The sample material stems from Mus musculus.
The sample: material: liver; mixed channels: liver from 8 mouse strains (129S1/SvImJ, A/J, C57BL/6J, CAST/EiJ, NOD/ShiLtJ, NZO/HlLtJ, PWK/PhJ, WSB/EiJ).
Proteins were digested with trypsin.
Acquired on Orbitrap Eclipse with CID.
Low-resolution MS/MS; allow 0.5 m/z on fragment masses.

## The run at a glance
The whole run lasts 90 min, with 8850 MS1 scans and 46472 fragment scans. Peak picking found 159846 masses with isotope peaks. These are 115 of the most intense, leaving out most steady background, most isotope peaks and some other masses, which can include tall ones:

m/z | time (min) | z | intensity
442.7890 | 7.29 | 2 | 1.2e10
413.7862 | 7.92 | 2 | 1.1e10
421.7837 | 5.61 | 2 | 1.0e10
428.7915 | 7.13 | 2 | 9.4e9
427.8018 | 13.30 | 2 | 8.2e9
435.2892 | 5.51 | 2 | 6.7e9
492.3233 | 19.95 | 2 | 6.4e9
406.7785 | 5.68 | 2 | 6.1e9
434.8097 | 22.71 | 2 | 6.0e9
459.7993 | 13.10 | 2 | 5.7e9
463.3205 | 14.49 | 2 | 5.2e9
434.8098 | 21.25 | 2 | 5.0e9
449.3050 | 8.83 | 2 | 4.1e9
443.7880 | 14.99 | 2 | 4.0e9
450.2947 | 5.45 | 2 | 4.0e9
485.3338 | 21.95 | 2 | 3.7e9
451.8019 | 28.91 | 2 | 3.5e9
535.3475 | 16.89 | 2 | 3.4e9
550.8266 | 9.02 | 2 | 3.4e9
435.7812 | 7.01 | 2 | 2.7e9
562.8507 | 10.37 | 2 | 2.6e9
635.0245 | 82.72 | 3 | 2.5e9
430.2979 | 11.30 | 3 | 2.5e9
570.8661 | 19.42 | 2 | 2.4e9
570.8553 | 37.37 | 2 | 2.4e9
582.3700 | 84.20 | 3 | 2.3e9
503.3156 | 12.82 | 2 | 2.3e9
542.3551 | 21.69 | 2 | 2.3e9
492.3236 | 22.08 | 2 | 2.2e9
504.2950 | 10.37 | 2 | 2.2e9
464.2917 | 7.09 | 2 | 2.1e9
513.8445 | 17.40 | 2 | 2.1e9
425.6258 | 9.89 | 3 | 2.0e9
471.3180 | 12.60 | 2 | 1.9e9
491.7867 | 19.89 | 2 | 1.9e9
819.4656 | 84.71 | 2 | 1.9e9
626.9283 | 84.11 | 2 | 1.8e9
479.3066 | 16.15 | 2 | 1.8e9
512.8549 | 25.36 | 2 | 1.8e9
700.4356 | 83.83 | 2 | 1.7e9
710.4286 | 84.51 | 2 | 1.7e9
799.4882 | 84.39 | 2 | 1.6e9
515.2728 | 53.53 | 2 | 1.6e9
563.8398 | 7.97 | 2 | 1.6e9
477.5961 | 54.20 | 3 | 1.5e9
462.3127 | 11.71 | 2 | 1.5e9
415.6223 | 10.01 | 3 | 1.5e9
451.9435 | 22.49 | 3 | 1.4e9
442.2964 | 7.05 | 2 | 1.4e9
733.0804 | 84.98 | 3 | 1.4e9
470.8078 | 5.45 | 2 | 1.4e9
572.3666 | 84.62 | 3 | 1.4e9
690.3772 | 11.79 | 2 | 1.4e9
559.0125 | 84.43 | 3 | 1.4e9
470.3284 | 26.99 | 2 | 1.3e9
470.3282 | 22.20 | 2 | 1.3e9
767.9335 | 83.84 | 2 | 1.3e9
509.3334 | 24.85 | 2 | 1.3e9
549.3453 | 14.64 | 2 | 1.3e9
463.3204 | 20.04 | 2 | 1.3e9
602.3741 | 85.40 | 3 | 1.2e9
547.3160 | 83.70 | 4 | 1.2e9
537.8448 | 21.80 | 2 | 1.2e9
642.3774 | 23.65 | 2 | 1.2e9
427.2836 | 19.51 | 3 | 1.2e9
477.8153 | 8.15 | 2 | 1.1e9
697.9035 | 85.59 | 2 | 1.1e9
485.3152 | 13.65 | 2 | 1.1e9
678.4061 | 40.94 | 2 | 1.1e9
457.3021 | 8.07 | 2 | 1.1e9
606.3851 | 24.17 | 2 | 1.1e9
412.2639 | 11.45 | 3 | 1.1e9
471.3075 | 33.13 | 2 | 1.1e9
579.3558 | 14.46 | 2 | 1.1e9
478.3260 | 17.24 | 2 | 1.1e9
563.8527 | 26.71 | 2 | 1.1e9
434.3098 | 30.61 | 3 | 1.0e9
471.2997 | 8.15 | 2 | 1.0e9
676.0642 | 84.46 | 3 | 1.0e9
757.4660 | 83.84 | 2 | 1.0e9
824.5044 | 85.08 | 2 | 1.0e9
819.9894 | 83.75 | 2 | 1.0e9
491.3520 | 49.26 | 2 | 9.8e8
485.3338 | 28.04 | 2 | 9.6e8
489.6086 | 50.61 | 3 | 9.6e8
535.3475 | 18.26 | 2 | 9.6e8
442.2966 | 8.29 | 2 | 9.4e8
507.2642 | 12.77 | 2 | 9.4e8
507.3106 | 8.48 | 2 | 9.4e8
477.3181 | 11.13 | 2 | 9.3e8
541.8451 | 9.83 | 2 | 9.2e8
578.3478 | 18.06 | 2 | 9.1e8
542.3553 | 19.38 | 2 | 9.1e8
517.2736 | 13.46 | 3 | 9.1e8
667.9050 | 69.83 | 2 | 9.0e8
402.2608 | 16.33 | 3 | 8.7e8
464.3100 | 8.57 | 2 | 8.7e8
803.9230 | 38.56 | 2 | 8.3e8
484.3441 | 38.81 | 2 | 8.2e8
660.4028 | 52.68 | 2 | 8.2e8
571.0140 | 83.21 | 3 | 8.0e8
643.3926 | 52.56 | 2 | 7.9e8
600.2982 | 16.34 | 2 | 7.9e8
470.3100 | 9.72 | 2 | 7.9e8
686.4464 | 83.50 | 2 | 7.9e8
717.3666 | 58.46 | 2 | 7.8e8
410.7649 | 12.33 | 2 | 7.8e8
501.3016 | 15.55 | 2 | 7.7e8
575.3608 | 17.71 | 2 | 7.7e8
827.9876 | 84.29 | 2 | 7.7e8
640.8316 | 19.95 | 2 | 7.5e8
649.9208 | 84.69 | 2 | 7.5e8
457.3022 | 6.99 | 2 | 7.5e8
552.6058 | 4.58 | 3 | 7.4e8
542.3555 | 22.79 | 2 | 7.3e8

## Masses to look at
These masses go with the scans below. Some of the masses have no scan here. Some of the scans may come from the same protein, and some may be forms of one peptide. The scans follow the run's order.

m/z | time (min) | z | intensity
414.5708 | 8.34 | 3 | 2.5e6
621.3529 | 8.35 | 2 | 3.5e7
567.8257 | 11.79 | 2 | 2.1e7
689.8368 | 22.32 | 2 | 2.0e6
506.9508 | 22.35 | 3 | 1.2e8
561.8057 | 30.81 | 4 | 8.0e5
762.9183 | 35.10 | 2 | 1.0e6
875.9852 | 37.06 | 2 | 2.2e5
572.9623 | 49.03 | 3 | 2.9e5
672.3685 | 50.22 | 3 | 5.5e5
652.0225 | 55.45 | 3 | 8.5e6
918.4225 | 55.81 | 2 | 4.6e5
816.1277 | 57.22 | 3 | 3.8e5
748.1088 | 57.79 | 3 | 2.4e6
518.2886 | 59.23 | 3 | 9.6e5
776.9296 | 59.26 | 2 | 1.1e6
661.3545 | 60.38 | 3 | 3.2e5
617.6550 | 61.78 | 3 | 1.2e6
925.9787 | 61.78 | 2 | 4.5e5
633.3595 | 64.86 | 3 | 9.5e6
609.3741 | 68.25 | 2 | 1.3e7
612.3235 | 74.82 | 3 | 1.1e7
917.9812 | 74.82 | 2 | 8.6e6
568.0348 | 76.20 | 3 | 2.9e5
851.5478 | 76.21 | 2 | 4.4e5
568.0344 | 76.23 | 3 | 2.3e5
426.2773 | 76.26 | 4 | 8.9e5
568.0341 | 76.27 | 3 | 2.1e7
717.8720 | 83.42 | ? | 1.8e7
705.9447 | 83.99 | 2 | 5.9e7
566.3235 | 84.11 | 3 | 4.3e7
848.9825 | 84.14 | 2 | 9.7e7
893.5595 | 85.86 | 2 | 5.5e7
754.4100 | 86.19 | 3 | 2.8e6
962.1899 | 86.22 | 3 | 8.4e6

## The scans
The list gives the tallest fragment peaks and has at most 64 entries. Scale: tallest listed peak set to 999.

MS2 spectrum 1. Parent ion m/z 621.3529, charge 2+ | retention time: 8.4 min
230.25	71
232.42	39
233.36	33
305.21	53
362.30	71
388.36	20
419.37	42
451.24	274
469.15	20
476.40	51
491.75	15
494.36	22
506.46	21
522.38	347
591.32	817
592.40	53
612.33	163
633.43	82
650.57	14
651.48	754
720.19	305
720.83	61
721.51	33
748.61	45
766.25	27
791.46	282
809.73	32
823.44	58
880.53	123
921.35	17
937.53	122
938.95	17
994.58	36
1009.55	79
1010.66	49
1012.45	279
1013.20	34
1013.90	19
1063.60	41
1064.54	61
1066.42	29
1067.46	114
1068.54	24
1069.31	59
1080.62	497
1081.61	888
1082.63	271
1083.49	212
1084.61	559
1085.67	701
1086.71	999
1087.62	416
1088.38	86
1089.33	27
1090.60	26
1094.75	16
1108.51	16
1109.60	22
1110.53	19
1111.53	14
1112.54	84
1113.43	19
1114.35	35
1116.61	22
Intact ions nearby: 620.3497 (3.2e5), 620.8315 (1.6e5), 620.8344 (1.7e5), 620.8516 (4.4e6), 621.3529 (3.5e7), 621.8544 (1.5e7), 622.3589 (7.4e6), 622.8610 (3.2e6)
Proposed peptide: (+304.21)-GGGDEAK(+304.21), almost certain
Source protein: Na(+)/H(+) exchange regulatory cofactor NHE-RF1 (Nherf1, P70441)
Peak assignments: 451.24 y1, 522.38 y2, 651.48 y3, 823.44 y5, 880.53 y6, 362.30 b1, 419.37 b2, 476.40 b3, 591.32 b4, 791.46 b6, 633.43 y3-H2O, 612.33 precursor-H2O(2+), 592.40 b4 iso1

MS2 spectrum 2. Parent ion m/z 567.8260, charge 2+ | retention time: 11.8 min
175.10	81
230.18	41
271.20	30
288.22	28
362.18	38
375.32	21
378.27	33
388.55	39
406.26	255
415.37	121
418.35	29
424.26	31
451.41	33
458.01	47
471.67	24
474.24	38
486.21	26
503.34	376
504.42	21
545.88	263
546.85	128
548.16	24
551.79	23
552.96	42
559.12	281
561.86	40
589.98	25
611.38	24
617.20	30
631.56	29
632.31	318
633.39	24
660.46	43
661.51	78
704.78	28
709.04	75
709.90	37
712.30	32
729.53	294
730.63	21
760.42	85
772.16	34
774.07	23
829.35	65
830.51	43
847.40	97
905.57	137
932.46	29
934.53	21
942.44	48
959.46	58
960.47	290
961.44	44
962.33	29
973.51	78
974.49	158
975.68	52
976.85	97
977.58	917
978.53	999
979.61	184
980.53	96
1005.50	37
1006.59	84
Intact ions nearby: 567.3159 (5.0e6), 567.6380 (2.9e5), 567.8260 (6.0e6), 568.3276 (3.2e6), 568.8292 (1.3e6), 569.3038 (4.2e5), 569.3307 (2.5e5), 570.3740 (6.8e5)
Proposed peptide: (+304.21)-TPEQSIR, almost certain
Source protein: a variant or close relative of UDP-glucuronosyltransferase 1A9 (Ugt1a9, Q62452)
Peak assignments: 175.10 y1, 288.22 y2, 375.32 y3, 729.53 y6, 406.26 b1, 760.42 b4, 847.40 b5, 960.47 b6, 271.20 y2-NH3, 486.21 y4-NH3, 712.30 y6-NH3, 829.35 b5-H2O, 942.44 b6-H2O, 378.27 a1, 503.34 b2 or y4, 632.31 y5 or b3, 559.12 precursor-H2O(2+), 730.63 y6 iso1, 961.44 b6 iso1

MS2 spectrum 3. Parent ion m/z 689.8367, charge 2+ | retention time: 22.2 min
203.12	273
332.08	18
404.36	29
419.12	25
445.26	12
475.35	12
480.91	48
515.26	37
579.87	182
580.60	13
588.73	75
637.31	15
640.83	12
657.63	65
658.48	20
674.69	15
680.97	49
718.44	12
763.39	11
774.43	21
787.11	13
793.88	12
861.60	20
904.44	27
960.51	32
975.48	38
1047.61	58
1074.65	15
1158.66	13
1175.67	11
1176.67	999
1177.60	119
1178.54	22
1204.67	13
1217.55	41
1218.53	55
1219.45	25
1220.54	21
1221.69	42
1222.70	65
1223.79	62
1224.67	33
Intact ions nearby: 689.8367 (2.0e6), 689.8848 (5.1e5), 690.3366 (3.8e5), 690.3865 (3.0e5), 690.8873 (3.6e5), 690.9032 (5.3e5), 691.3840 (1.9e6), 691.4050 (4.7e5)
Proposed peptide: (+304.21)-PVSDADASEPS, almost certain
Source protein: Golgi reassembly-stacking protein 2 (Gorasp2, Q99JX3)
Peak assignments: 203.12 y2, 419.12 y4, 774.43 b5, 960.51 b7, 1047.61 b8, 1176.67 b9, 680.97 precursor-H2O(2+), 1177.60 b9 iso1

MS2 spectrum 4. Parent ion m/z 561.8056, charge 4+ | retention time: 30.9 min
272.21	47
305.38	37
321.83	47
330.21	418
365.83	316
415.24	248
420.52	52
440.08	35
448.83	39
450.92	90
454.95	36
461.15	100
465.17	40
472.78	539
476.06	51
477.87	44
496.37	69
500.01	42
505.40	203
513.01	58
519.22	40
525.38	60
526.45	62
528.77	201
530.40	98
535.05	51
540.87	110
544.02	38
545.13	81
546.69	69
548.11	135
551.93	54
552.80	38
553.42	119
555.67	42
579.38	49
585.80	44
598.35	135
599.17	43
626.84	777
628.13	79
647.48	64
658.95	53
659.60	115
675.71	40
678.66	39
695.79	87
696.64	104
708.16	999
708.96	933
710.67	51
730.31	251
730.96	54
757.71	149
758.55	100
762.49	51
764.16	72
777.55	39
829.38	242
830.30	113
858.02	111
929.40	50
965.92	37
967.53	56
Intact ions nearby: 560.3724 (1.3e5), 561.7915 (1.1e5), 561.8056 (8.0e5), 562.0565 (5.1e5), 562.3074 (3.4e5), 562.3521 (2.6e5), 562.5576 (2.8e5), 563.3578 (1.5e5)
Proposed peptide: (+304.21)-PQEAVYGQNDIHHK(+304.21), almost certain
Source protein: Ras GTPase-activating protein-binding protein 2 (G3bp2, P97379)
Peak assignments: 598.35 y7(2+), 626.84 y8(2+), 708.16 y9(2+), 472.78 y9(3+), 757.71 y10(2+), 858.02 y12(2+), 530.40 b2, 330.21 b3(2+), 730.31 b4, 365.83 b4(2+), 829.38 b5, 415.24 b5(2+), 830.30 b5 iso1

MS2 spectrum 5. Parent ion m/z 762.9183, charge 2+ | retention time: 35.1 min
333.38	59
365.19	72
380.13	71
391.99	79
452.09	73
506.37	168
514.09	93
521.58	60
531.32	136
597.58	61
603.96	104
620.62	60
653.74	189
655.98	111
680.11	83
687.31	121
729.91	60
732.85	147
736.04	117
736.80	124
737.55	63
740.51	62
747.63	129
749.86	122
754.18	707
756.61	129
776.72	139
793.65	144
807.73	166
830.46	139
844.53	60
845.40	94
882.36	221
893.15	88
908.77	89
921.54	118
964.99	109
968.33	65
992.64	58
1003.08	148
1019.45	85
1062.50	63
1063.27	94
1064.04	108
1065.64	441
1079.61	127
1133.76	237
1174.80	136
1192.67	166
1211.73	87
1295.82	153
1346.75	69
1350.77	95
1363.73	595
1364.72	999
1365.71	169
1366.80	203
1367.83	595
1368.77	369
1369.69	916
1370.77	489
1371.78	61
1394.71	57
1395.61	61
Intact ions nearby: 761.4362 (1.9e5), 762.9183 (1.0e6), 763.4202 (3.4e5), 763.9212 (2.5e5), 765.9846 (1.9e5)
Proposed peptide: (+304.21)-SNSSLQASLTGR, almost certain
Source protein: Transmembrane protein 214 (Tmem214, Q8BM55)
Peak assignments: 333.38 y3, 845.40 y8, 1019.45 y10, 1133.76 y11, 506.37 b2, 793.65 b5, 921.54 b6, 992.64 b7, 1079.61 b8, 1192.67 b9, 1350.77 b11, 776.72 b5-NH3, 1062.50 b8-NH3, 1174.80 b9-H2O, 754.18 precursor-H2O(2+)

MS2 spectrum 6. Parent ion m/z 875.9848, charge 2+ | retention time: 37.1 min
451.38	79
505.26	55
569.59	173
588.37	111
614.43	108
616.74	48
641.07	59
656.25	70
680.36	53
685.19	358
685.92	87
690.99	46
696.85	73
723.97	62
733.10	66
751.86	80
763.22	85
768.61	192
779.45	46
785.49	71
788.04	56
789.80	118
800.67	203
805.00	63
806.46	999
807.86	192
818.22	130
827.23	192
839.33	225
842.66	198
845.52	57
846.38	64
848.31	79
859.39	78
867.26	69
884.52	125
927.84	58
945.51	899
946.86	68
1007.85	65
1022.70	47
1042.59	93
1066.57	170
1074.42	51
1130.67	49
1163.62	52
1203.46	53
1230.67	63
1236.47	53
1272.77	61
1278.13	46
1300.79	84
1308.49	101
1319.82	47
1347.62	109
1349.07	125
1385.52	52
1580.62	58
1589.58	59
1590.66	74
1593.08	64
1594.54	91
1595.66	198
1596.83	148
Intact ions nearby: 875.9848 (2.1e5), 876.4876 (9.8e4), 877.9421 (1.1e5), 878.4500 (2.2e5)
Proposed peptide: (+304.21)-VTGEDPYPHK(+304.21), almost certain
Source protein: Lysine--tRNA ligase (Kars1, Q99MN1)
Peak assignments: 451.38 y1, 588.37 y2, 685.19 y3, 945.51 y5, 1347.62 y9, 505.26 b2, 806.46 b5, 1066.57 b7, 1163.62 b8, 1042.59 y6-H2O

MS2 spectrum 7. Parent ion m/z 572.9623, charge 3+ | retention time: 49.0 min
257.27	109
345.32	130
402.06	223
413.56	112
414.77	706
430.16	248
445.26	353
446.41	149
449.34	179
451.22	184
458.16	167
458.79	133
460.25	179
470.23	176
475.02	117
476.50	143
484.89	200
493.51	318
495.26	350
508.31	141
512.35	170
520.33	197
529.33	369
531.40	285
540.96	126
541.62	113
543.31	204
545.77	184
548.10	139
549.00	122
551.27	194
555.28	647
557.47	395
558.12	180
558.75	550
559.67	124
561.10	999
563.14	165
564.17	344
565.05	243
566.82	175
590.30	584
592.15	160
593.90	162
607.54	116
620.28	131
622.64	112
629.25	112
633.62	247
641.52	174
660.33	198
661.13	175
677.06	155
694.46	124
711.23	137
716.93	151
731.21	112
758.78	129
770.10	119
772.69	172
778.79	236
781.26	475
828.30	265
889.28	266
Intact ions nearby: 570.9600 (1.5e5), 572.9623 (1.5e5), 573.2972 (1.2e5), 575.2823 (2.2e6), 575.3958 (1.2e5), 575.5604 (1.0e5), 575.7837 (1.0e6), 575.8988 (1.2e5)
Proposed peptide: (+304.21)-AVDPDSPAEAS(+27.99)GLR, highly likely
Source protein: Na(+)/H(+) exchange regulatory cofactor NHE-RF1 (Nherf1, P70441)
Peak assignments: 345.32 y3, 460.25 y4, 531.40 y5, 660.33 y6, 731.21 y7, 828.30 y8, 414.77 y8(2+), 458.16 y9(2+), 564.17 y11(2+), 590.30 b3, 889.28 b6, 493.51 b7(2+), 529.33 b8(2+), 593.90 b9(2+), 629.25 b10(2+)

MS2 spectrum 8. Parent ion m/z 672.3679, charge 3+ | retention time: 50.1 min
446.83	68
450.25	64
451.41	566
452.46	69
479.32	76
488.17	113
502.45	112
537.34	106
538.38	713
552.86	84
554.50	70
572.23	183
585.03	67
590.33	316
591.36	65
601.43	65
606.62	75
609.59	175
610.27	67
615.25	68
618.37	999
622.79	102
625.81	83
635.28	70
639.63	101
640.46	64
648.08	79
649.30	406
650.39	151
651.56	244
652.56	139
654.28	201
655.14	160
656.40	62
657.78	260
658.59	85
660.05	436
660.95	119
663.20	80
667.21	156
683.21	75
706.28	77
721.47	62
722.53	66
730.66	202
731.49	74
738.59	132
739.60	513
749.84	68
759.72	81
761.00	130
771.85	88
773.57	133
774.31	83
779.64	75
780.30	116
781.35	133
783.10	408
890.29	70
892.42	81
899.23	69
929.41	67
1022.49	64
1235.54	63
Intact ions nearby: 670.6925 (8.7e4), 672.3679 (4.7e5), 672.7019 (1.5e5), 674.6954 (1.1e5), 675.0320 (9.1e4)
Proposed peptide: (+304.21)-DAVSNTTNQLESK(+304.21), highly likely
Source protein: Kinectin (Ktn1, Q61595)
Peak assignments: 451.41 y1, 538.38 y2, 667.21 y3, 780.30 y4, 1022.49 y6, 590.33 b3, 892.42 b6, 446.83 b6(2+), 554.50 b8(2+), 1235.54 b9, 618.37 b9(2+), 739.60 b11(2+), 783.10 b12(2+), 572.23 b3-H2O, 649.30 y3-H2O or a4, 452.46 y1 iso1, 591.36 b3 iso1

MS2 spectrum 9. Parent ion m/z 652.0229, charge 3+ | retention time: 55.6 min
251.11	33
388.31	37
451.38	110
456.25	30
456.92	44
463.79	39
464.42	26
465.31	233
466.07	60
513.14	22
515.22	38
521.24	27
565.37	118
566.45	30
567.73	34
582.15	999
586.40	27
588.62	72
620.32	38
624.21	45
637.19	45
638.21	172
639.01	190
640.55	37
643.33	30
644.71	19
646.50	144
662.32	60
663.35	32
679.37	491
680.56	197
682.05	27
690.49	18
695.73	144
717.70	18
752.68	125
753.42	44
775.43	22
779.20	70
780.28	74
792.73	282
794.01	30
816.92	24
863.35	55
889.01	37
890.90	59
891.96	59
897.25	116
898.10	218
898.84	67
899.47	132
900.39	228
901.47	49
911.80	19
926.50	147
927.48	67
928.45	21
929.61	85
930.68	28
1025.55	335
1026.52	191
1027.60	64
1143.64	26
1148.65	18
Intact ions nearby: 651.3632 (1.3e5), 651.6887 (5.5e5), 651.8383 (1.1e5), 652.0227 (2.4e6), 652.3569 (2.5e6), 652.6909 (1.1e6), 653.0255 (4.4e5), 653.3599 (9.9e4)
Proposed peptide: (+304.21)-SEEEFVHINNK(+304.21), almost certain
Source protein: Lysine--tRNA ligase (Kars1, Q99MN1)
Peak assignments: 451.38 y1, 565.37 y2, 679.37 y3, 929.61 y5, 465.31 y5(2+), 588.62 y7(2+), 521.24 b2, 926.50 b5, 463.79 b5(2+), 1025.55 b6, 582.15 b7(2+), 638.21 b8(2+), 695.73 b9(2+), 752.68 b10(2+), 566.45 y2 iso1, 680.56 y3 iso1, 927.48 b5 iso1, 930.68 y5 iso1, 1026.52 b6 iso1

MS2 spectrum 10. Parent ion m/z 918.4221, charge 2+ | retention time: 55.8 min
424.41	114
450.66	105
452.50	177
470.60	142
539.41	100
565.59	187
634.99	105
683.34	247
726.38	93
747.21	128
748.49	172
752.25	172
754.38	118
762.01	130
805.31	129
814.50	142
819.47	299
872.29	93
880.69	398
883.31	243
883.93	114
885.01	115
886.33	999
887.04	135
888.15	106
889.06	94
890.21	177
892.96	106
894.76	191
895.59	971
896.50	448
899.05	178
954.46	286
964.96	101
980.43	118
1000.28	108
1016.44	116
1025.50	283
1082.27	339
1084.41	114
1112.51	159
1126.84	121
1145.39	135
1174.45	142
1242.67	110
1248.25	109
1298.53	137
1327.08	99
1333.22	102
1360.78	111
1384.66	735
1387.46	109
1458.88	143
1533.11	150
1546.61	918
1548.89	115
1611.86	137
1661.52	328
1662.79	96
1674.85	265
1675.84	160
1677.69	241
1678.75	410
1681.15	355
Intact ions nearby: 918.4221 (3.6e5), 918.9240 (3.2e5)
Proposed peptide: (+304.21)-FSSQEAASS(+27.99)FGDDR, more likely than not; (+304.21)-FSSQEAAS(+27.99)SFGDDR, less likely
Source protein: Propionyl-CoA carboxylase alpha chain, mitochondrial (Pcca, Q91ZA3)
Peak assignments for the first candidate: 1082.27 y10, 1384.66 y13, 539.41 b2, 754.38 b4, 883.31 b5, 954.46 b6, 1025.50 b7, 1112.51 b8, 1546.61 b12, 1661.52 b13, 424.41 a1, 726.38 a4

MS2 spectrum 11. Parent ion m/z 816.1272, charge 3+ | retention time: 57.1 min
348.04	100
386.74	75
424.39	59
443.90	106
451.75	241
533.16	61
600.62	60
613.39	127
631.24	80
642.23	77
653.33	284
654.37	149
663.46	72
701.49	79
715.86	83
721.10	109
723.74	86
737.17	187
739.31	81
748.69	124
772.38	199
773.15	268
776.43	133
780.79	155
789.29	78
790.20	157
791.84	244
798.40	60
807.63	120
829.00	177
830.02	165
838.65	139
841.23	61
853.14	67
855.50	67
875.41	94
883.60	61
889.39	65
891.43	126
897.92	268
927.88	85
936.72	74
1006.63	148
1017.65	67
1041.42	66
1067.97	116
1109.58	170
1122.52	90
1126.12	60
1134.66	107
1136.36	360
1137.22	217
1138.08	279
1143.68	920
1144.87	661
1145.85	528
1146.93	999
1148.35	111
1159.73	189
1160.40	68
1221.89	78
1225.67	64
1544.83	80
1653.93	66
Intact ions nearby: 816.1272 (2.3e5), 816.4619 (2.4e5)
Proposed peptide: (+304.21)-K(+304.21)GPNGYGFNLHSDK(+304.21), almost certain
Source protein: Na(+)/H(+) exchange regulatory cofactor NHE-RF1 (Nherf1, P70441)
Peak assignments: 653.33 y3, 790.20 y4, 1017.65 y6, 721.10 y10(2+), 855.50 y13(2+), 737.17 b1, 891.43 b3, 1225.67 b6, 613.39 b6(2+), 642.23 b7(2+), 715.86 b8(2+), 829.00 b10(2+), 897.92 b11(2+), 776.43 b2-H2O, 772.38 b9(2+) or y4-H2O, 654.37 y3 iso1

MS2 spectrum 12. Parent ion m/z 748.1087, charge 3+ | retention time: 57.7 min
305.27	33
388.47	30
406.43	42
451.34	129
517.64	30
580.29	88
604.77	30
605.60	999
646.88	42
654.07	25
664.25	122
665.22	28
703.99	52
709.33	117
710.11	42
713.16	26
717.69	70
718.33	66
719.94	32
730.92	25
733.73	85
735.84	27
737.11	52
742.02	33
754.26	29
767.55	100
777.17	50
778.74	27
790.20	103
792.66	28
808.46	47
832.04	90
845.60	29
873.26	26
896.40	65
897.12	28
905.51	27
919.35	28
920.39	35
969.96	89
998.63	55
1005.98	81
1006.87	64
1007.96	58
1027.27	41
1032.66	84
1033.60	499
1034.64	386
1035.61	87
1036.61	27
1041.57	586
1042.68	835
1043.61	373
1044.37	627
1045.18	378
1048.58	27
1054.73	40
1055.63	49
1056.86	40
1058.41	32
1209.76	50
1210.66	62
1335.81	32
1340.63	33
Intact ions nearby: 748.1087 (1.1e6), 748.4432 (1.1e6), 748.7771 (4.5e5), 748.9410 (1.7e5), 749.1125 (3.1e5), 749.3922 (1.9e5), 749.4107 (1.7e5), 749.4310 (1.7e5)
Proposed peptide: (+304.21)-TEELK(+304.21)PQVEEK(+304.21), almost certain
Source protein: Ras GTPase-activating protein-binding protein 2 (G3bp2, P97379)
Peak assignments: 451.34 y1, 580.29 y2, 709.33 y3, 808.46 y4, 1033.60 y6, 733.73 y7(2+), 790.20 y8(2+), 664.25 b3, 1209.76 b5, 605.60 b5(2+), 654.07 b6(2+), 767.55 b8(2+), 832.04 b9(2+), 896.40 b10(2+), 665.22 b3 iso1, 1034.64 y6 iso1

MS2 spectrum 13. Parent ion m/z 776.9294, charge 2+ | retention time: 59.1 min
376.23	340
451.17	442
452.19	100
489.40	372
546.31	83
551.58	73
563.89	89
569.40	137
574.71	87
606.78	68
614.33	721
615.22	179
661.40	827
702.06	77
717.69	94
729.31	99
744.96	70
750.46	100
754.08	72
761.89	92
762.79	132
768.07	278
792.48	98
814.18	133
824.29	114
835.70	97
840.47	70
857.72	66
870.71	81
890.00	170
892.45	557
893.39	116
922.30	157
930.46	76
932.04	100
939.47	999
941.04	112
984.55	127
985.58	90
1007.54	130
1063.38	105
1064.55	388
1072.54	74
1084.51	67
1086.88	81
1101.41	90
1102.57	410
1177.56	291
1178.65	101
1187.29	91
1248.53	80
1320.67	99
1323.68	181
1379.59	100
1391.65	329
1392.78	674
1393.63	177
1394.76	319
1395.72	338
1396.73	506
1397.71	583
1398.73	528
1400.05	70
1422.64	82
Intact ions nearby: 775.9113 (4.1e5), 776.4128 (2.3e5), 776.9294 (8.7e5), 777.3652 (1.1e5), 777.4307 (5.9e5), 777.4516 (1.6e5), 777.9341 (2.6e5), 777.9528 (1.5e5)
Proposed peptide: (+304.21)-ALGDYDYK(+304.21), almost certain
Source protein: Protein phosphatase 1B (Ppm1b, Q99NF7)
Peak assignments: 451.17 y1, 614.33 y2, 729.31 y3, 892.45 y4, 1007.54 y5, 1064.55 y6, 1177.56 y7, 376.23 b1, 489.40 b2, 546.31 b3, 661.40 b4, 824.29 b5, 939.47 b6, 1102.57 b7, 1084.51 b7-H2O, 768.07 precursor-H2O(2+), 452.19 y1 iso1, 615.22 y2 iso1, 893.39 y4 iso1, 1178.65 y7 iso1

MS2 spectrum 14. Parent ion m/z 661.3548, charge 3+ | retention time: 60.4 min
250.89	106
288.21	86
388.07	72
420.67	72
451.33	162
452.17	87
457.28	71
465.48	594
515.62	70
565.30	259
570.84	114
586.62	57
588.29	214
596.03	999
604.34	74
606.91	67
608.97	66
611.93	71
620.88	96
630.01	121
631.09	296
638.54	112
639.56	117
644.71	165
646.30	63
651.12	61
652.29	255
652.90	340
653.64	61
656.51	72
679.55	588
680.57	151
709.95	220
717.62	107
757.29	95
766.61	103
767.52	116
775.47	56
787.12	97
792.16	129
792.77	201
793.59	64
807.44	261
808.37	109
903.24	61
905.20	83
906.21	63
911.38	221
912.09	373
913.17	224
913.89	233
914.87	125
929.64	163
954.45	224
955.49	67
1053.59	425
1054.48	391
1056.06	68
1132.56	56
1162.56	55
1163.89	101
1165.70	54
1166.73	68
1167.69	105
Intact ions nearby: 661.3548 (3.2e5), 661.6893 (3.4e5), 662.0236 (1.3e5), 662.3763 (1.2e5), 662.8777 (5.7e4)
Relative to scan 9, the neutral mass is about 28.00 Da heavier. Shared peaks include that scan's y1, y2, y3, y5, y5(2+) and y7(2+). Moved by the same mass, divided by the ion's charge: that scan's b5 to 954.45, b6 to 1053.59, b7(2+) to 596.03, b8(2+) to 652.29, b10(2+) to 766.61.
Proposed peptide: (+304.21)-S(+27.99)EEEFVHINNK(+304.21), highly likely
Source protein: Lysine--tRNA ligase (Kars1, Q99MN1)
Peak assignments: 451.33 y1, 565.30 y2, 679.55 y3, 792.77 y4, 929.64 y5, 465.48 y5(2+), 588.29 y7(2+), 717.62 y9(2+), 807.44 b4, 954.45 b5, 1053.59 b6, 596.03 b7(2+), 652.29 b8(2+), 766.61 b10(2+), 775.47 y4-NH3, 680.57 y3 iso1, 793.59 y4 iso1, 808.37 b4 iso1, 955.49 b5 iso1

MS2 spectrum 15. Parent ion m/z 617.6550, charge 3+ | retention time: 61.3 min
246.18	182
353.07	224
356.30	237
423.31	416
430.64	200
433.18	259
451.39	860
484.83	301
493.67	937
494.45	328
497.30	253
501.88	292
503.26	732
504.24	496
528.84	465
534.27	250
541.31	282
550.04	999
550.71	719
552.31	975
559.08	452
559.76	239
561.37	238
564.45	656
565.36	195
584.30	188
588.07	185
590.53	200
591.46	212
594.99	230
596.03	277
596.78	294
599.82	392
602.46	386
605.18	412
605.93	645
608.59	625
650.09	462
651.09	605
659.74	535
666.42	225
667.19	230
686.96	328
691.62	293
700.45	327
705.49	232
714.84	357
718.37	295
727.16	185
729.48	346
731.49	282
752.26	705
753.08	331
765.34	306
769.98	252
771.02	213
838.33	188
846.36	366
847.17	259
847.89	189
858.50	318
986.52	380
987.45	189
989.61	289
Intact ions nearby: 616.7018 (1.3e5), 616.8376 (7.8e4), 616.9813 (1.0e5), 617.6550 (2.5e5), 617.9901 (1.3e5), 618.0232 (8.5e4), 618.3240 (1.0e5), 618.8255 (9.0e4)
Proposed peptide: (+304.21)-VVPEEQLEAETM(+15.99)R, almost certain
Source protein: Enoyl-CoA hydratase domain-containing protein 3, mitochondrial (Echdc3, Q9D7J9)
Peak assignments: 423.31 y3, 552.31 y4, 752.26 y6, 433.18 y7(2+), 497.30 y8(2+), 503.26 b2, 729.48 b4, 858.50 b5, 986.52 b6, 493.67 b6(2+), 550.71 b7(2+), 714.84 b10(2+), 765.34 b11(2+), 534.27 y4-H2O, 541.31 b7-H2O(2+), 753.08 y6 iso1, 987.45 b6 iso1

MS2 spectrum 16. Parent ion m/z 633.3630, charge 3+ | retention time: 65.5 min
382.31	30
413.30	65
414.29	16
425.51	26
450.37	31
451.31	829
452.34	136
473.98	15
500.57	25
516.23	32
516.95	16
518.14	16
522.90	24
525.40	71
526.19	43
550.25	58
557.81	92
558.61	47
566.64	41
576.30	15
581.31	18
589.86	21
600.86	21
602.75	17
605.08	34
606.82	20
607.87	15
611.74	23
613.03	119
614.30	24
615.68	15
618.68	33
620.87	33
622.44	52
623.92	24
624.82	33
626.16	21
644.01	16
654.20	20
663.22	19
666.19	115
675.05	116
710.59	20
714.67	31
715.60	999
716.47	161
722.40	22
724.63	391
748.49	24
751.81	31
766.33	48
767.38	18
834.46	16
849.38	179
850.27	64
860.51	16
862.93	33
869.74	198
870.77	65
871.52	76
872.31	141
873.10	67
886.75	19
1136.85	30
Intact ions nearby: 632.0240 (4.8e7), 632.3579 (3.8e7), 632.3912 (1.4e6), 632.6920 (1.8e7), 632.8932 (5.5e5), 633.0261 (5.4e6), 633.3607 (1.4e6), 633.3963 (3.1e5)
Proposed peptide: (+304.21)-SGSALEPSVESVK(+304.21), more likely than not
Source protein: Protein phosphatase 1B (Ppm1b, Q99NF7), if the peptide is right
Peak assignments: 451.31 y1, 550.25 y2, 766.33 y4, 525.40 y7(2+), 589.86 y8(2+), 849.38 b6, 675.05 b11(2+), 724.63 b12(2+), 557.81 b9-H2O(2+), 715.60 b12-H2O(2+), 666.19 b11-H2O(2+) or b11-NH3(2+), 452.34 y1 iso1, 767.38 y4 iso1, 850.27 b6 iso1

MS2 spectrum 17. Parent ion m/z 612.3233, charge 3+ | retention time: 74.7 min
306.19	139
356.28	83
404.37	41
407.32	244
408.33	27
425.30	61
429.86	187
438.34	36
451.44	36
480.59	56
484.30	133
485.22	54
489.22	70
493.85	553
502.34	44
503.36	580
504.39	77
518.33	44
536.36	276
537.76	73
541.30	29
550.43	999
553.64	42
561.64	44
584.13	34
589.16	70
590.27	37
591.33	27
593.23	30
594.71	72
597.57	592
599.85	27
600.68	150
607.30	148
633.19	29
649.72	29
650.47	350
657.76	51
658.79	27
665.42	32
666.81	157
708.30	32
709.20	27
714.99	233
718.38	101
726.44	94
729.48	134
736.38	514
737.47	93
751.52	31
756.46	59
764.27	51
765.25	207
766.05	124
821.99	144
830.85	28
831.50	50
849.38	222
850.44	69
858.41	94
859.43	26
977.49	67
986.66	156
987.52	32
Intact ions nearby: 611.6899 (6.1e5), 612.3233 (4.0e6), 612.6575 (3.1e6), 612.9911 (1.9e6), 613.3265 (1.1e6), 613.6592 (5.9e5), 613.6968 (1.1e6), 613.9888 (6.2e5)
Against scan 15, the neutral mass is about 16.00 Da lighter. Recurring here: that scan's b2, b4, b5, b6, b6(2+), b7(2+), b10(2+) and b11(2+). Moved by the same mass, divided by the ion's charge: that scan's y3 to 407.32, y4 to 536.36, y6 to 736.38, y7(2+) to 425.30, y8(2+) to 489.22.
Proposed peptide: (+304.21)-VVPEEQLEAETMR, almost certain
Source protein: Enoyl-CoA hydratase domain-containing protein 3, mitochondrial (Echdc3, Q9D7J9)
Peak assignments: 306.19 y2, 407.32 y3, 536.36 y4, 607.30 y5, 736.38 y6, 849.38 y7, 425.30 y7(2+), 977.49 y8, 489.22 y8(2+), 666.81 y11(2+), 404.37 b1, 503.36 b2, 729.48 b4, 858.41 b5, 429.86 b5(2+), 986.66 b6, 493.85 b6(2+), 550.43 b7(2+), 650.47 b9(2+), 714.99 b10(2+), 765.25 b11(2+), 518.33 y4-H2O, 718.38 y6-H2O, 821.99 b12-H2O(2+), 408.33 y3 iso1, 504.39 b2 iso1, 737.47 y6 iso1, 850.44 y7 iso1, 859.43 b5 iso1, 987.52 b6 iso1

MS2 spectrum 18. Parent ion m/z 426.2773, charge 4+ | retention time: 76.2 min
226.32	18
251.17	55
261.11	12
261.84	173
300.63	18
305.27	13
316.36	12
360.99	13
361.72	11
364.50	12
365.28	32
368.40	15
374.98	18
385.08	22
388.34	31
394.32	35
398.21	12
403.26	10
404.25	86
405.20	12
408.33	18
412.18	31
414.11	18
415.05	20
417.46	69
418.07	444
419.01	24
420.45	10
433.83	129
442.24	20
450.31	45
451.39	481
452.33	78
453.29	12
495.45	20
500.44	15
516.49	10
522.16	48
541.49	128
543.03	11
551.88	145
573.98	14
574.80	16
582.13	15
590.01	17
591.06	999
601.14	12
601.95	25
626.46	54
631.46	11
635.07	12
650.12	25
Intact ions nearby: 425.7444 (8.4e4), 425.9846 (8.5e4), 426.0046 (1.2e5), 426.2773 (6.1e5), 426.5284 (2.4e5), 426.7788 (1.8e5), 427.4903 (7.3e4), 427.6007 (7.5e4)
Proposed peptide: (+304.21)-VPVIRPDVAK(+304.21), almost certain
Source protein: Propionyl-CoA carboxylase alpha chain, mitochondrial (Pcca, Q91ZA3)
Peak assignments: 451.39 y1, 261.84 y2(2+), 417.46 y5(2+), 495.45 y6(2+), 551.88 y7(2+), 650.12 y9(2+), 433.83 y9(3+), 404.25 b1, 541.49 b7(2+), 591.06 b8(2+), 626.46 b9(2+), 405.20 b1 iso1, 452.33 y1 iso1

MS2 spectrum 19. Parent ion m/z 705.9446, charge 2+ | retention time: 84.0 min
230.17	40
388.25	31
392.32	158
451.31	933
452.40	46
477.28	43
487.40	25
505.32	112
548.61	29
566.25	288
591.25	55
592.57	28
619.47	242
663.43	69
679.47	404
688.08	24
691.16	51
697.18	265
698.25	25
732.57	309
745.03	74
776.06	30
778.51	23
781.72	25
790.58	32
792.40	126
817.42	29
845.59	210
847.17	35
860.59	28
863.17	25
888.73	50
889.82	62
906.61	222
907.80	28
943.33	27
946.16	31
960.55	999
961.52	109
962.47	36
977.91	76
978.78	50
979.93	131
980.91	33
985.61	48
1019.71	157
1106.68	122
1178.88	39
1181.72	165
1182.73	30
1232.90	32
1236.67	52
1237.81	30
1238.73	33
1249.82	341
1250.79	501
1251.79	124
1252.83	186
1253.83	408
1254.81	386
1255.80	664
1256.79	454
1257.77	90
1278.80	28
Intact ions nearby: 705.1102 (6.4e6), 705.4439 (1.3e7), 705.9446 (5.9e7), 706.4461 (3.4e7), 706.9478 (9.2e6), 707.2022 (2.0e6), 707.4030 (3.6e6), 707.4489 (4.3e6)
Proposed peptide: (+304.21)-SLNILDK(+304.21), almost certain
Source protein: Carboxylesterase 3B (Ces3b, Q8VCU1) (or a close relative)
Peak assignments: 451.31 y1, 566.25 y2, 679.47 y3, 792.40 y4, 906.61 y5, 1019.71 y6, 392.32 b1, 505.32 b2, 619.47 b3, 732.57 b4, 845.59 b5, 960.55 b6, 888.73 y5-H2O, 487.40 b2-H2O, 477.28 a2, 697.18 precursor-H2O(2+), 452.40 y1 iso1, 907.80 y5 iso1, 961.52 b6 iso1

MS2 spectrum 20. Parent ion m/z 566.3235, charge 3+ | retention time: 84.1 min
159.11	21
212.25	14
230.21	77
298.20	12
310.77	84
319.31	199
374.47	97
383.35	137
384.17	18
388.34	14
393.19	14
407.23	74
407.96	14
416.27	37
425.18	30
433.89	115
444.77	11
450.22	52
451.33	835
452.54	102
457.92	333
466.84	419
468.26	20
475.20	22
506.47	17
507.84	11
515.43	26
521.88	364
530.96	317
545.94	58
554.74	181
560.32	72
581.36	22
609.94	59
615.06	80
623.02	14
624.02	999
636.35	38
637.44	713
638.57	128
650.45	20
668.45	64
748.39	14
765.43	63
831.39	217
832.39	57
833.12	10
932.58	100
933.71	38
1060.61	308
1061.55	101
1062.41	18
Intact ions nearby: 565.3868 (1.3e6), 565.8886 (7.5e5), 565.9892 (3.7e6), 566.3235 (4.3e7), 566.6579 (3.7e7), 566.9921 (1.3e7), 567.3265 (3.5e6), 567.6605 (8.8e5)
Proposed peptide: (+304.21)-YLSYTQWK(+304.21), almost certain
Source protein: UDP-glucuronosyltransferase 1A9 (Ugt1a9, Q62452)
Peak assignments: 451.33 y1, 637.44 y2, 319.31 y2(2+), 765.43 y3, 383.35 y3(2+), 433.89 y4(2+), 515.43 y5(2+), 581.36 b2, 668.45 b3, 831.39 b4, 416.27 b4(2+), 932.58 b5, 466.84 b5(2+), 1060.61 b6, 530.96 b6(2+), 624.02 b7(2+), 650.45 b3-H2O, 407.23 b4-H2O(2+), 457.92 b5-H2O(2+), 521.88 b6-H2O(2+), 615.06 b7-H2O(2+), 560.32 precursor-H2O(3+), 159.11 immonium W, 638.57 y2 iso1, 832.39 b4 iso1, 933.71 b5 iso1, 1061.55 b6 iso1

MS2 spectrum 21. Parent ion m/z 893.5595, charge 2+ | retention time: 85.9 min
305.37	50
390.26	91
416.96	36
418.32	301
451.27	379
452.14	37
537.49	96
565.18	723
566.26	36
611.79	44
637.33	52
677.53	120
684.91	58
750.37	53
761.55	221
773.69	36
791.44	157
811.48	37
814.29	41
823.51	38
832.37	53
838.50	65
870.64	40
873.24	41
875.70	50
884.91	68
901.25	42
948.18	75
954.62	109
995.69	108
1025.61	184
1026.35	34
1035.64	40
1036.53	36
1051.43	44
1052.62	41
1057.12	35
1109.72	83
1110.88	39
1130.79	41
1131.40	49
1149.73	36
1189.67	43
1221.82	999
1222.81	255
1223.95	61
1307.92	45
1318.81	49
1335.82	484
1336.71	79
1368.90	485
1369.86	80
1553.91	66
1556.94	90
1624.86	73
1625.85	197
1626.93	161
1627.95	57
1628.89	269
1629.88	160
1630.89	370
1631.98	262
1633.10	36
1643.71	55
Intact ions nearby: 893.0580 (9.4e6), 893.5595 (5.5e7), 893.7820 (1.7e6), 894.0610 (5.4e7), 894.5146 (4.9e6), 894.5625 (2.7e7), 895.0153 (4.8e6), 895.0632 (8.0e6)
Proposed peptide: (+304.21)-LFPVAYNLIK(+304.21), highly likely
Peak assignments: 451.27 y1, 677.53 y3, 791.44 y4, 954.62 y5, 1025.61 y6, 1221.82 y8, 1368.90 y9, 684.91 y9(2+), 418.32 b1, 761.55 b4, 995.69 b6, 1109.72 b7, 1335.82 b9, 1318.81 b9-NH3, 390.26 a1, 537.49 a2, 1307.92 a9, 452.14 y1 iso1, 1110.88 b7 iso1, 1336.71 b9 iso1, 1369.86 y9 iso1

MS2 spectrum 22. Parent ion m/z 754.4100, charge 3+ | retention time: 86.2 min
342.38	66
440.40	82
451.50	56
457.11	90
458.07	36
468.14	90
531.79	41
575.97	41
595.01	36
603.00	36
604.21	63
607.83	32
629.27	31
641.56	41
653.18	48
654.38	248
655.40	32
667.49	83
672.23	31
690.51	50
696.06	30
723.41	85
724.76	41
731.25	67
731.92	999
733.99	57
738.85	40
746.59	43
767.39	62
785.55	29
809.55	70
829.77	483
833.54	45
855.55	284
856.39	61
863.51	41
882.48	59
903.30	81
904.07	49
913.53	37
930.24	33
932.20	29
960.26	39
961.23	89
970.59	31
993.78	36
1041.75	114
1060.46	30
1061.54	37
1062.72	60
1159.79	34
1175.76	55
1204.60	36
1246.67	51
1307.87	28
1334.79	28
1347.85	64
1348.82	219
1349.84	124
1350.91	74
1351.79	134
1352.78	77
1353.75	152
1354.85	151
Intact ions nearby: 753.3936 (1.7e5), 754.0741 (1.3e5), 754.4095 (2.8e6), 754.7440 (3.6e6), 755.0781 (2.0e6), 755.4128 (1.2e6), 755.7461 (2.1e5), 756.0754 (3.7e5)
Proposed peptide: LDLDFPNLPYLIDGSHK(+304.21), less likely
Source protein: Glutathione S-transferase Mu 6 (Gstm6, O35660), if the peptide is right
Peak assignments: 667.49 y9(2+), 829.77 y12(2+), 903.30 y13(2+), 457.11 b4, 604.21 b5, 458.07 b4 iso1

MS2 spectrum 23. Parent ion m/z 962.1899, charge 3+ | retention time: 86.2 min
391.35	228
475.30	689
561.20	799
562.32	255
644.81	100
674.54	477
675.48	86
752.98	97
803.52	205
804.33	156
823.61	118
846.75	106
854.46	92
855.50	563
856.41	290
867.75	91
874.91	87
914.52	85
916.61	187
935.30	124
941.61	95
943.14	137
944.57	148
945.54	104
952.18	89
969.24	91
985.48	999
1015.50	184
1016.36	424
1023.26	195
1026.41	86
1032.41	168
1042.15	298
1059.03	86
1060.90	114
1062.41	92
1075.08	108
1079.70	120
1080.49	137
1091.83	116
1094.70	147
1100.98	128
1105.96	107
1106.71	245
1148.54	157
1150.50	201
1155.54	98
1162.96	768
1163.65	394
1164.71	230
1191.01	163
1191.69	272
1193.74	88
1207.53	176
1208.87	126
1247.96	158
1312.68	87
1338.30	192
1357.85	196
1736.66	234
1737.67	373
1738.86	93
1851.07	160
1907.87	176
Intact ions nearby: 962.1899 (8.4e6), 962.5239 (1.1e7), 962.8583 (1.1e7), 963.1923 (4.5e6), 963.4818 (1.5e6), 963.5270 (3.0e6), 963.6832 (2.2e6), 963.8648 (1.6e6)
Proposed peptide: (+304.21)-GLPPWPQLNQLEQYLEIGLESR, almost certain
Source protein: Carboxylesterase 3B (Ces3b, Q8VCU1)
Peak assignments: 391.35 y3, 561.20 y5, 674.54 y6, 803.52 y7, 916.61 y8, 1079.70 y9, 1207.53 y10, 846.75 y14(2+), 1015.50 y17(2+), 475.30 b2, 855.50 b5, 1193.74 b8, 985.48 b14(2+), 1162.96 b17(2+), 1247.96 b19(2+), 1312.68 b20(2+), 562.32 y5 iso1, 675.48 y6 iso1, 856.41 b5 iso1

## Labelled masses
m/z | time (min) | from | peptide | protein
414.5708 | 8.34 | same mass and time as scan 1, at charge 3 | (+304.21)-GGGDEAK(+304.21) | Nherf1
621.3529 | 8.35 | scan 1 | (+304.21)-GGGDEAK(+304.21) | Nherf1
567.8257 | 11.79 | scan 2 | (+304.21)-TPEQSIR | a variant or close relative of Ugt1a9
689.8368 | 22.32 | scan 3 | (+304.21)-PVSDADASEPS | Gorasp2
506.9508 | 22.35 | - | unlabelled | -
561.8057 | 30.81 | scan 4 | (+304.21)-PQEAVYGQNDIHHK(+304.21) | G3bp2
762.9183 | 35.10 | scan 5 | (+304.21)-SNSSLQASLTGR | Tmem214
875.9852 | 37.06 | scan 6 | (+304.21)-VTGEDPYPHK(+304.21) | Kars1
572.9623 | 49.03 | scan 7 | (+304.21)-AVDPDSPAEAS(+27.99)GLR | Nherf1
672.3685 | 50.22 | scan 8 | (+304.21)-DAVSNTTNQLESK(+304.21) | Ktn1
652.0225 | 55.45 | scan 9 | (+304.21)-SEEEFVHINNK(+304.21) | Kars1
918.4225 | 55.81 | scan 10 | (+304.21)-FSSQEAASS(+27.99)FGDDR (site uncertain) | Pcca
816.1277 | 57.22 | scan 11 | (+304.21)-K(+304.21)GPNGYGFNLHSDK(+304.21) | Nherf1
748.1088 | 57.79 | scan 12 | (+304.21)-TEELK(+304.21)PQVEEK(+304.21) | G3bp2
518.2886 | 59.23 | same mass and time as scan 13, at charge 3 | (+304.21)-ALGDYDYK(+304.21) | Ppm1b
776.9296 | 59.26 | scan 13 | (+304.21)-ALGDYDYK(+304.21) | Ppm1b
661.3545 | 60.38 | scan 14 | (+304.21)-S(+27.99)EEEFVHINNK(+304.21) | Kars1
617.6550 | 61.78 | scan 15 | (+304.21)-VVPEEQLEAETM(+15.99)R | Echdc3
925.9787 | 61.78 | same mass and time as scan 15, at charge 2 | (+304.21)-VVPEEQLEAETM(+15.99)R | Echdc3
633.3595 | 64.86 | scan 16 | (+304.21)-SGSALEPSVESVK(+304.21) (uncertain) | Ppm1b, if the peptide is right
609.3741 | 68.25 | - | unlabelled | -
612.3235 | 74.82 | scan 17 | (+304.21)-VVPEEQLEAETMR | Echdc3
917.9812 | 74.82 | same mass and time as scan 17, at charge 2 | (+304.21)-VVPEEQLEAETMR | Echdc3
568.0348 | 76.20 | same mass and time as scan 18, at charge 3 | (+304.21)-VPVIRPDVAK(+304.21) | Pcca
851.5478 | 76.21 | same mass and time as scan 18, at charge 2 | (+304.21)-VPVIRPDVAK(+304.21) | Pcca
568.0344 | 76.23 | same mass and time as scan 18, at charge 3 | (+304.21)-VPVIRPDVAK(+304.21) | Pcca
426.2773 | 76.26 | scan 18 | (+304.21)-VPVIRPDVAK(+304.21) | Pcca
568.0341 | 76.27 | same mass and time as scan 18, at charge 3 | (+304.21)-VPVIRPDVAK(+304.21) | Pcca
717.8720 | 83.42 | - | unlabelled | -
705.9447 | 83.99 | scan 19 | (+304.21)-SLNILDK(+304.21) | Ces3b (or a close relative)
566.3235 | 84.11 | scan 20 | (+304.21)-YLSYTQWK(+304.21) | Ugt1a9
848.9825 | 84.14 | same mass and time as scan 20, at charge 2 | (+304.21)-YLSYTQWK(+304.21) | Ugt1a9
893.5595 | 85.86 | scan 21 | (+304.21)-LFPVAYNLIK(+304.21) | -
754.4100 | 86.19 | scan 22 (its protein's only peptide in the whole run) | LDLDFPNLPYLIDGSHK(+304.21) (only a guess) | Gstm6, if the peptide is right (rests on one peptide)
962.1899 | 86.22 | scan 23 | (+304.21)-GLPPWPQLNQLEQYLEIGLESR | Ces3b

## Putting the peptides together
- Scans 1, 7 and 11: 3 peptides of Na(+)/H(+) exchange regulatory cofactor NHE-RF1 (Nherf1, P70441). These scans cover residues 154-167, 176-189 and 216-222 of its 355 residues.
- Scans 2 and 20: 2 peptides of UDP-glucuronosyltransferase 1A9 (Ugt1a9, Q62452) or of its close relatives.
- Scans 4 and 12: 2 peptides of Ras GTPase-activating protein-binding protein 2 (G3bp2, P97379). These scans cover residues 51-64 and 206-216 of its 482 residues.
- Scans 6, 9 and 14: 2 peptides of Lysine--tRNA ligase (Kars1, Q99MN1). These scans cover residues 87-96 and 163-173 of its 595 residues.
- Scans 10 and 18: 2 peptides of Propionyl-CoA carboxylase alpha chain, mitochondrial (Pcca, Q91ZA3). These scans cover residues 240-253 and 545-554 of its 724 residues.
- Scans 19 and 23: 2 peptides of Carboxylesterase 3B (Ces3b, Q8VCU1). These scans cover residues 355-361 and 513-534 of its 571 residues. 1 of the peptides could also come from a close relative.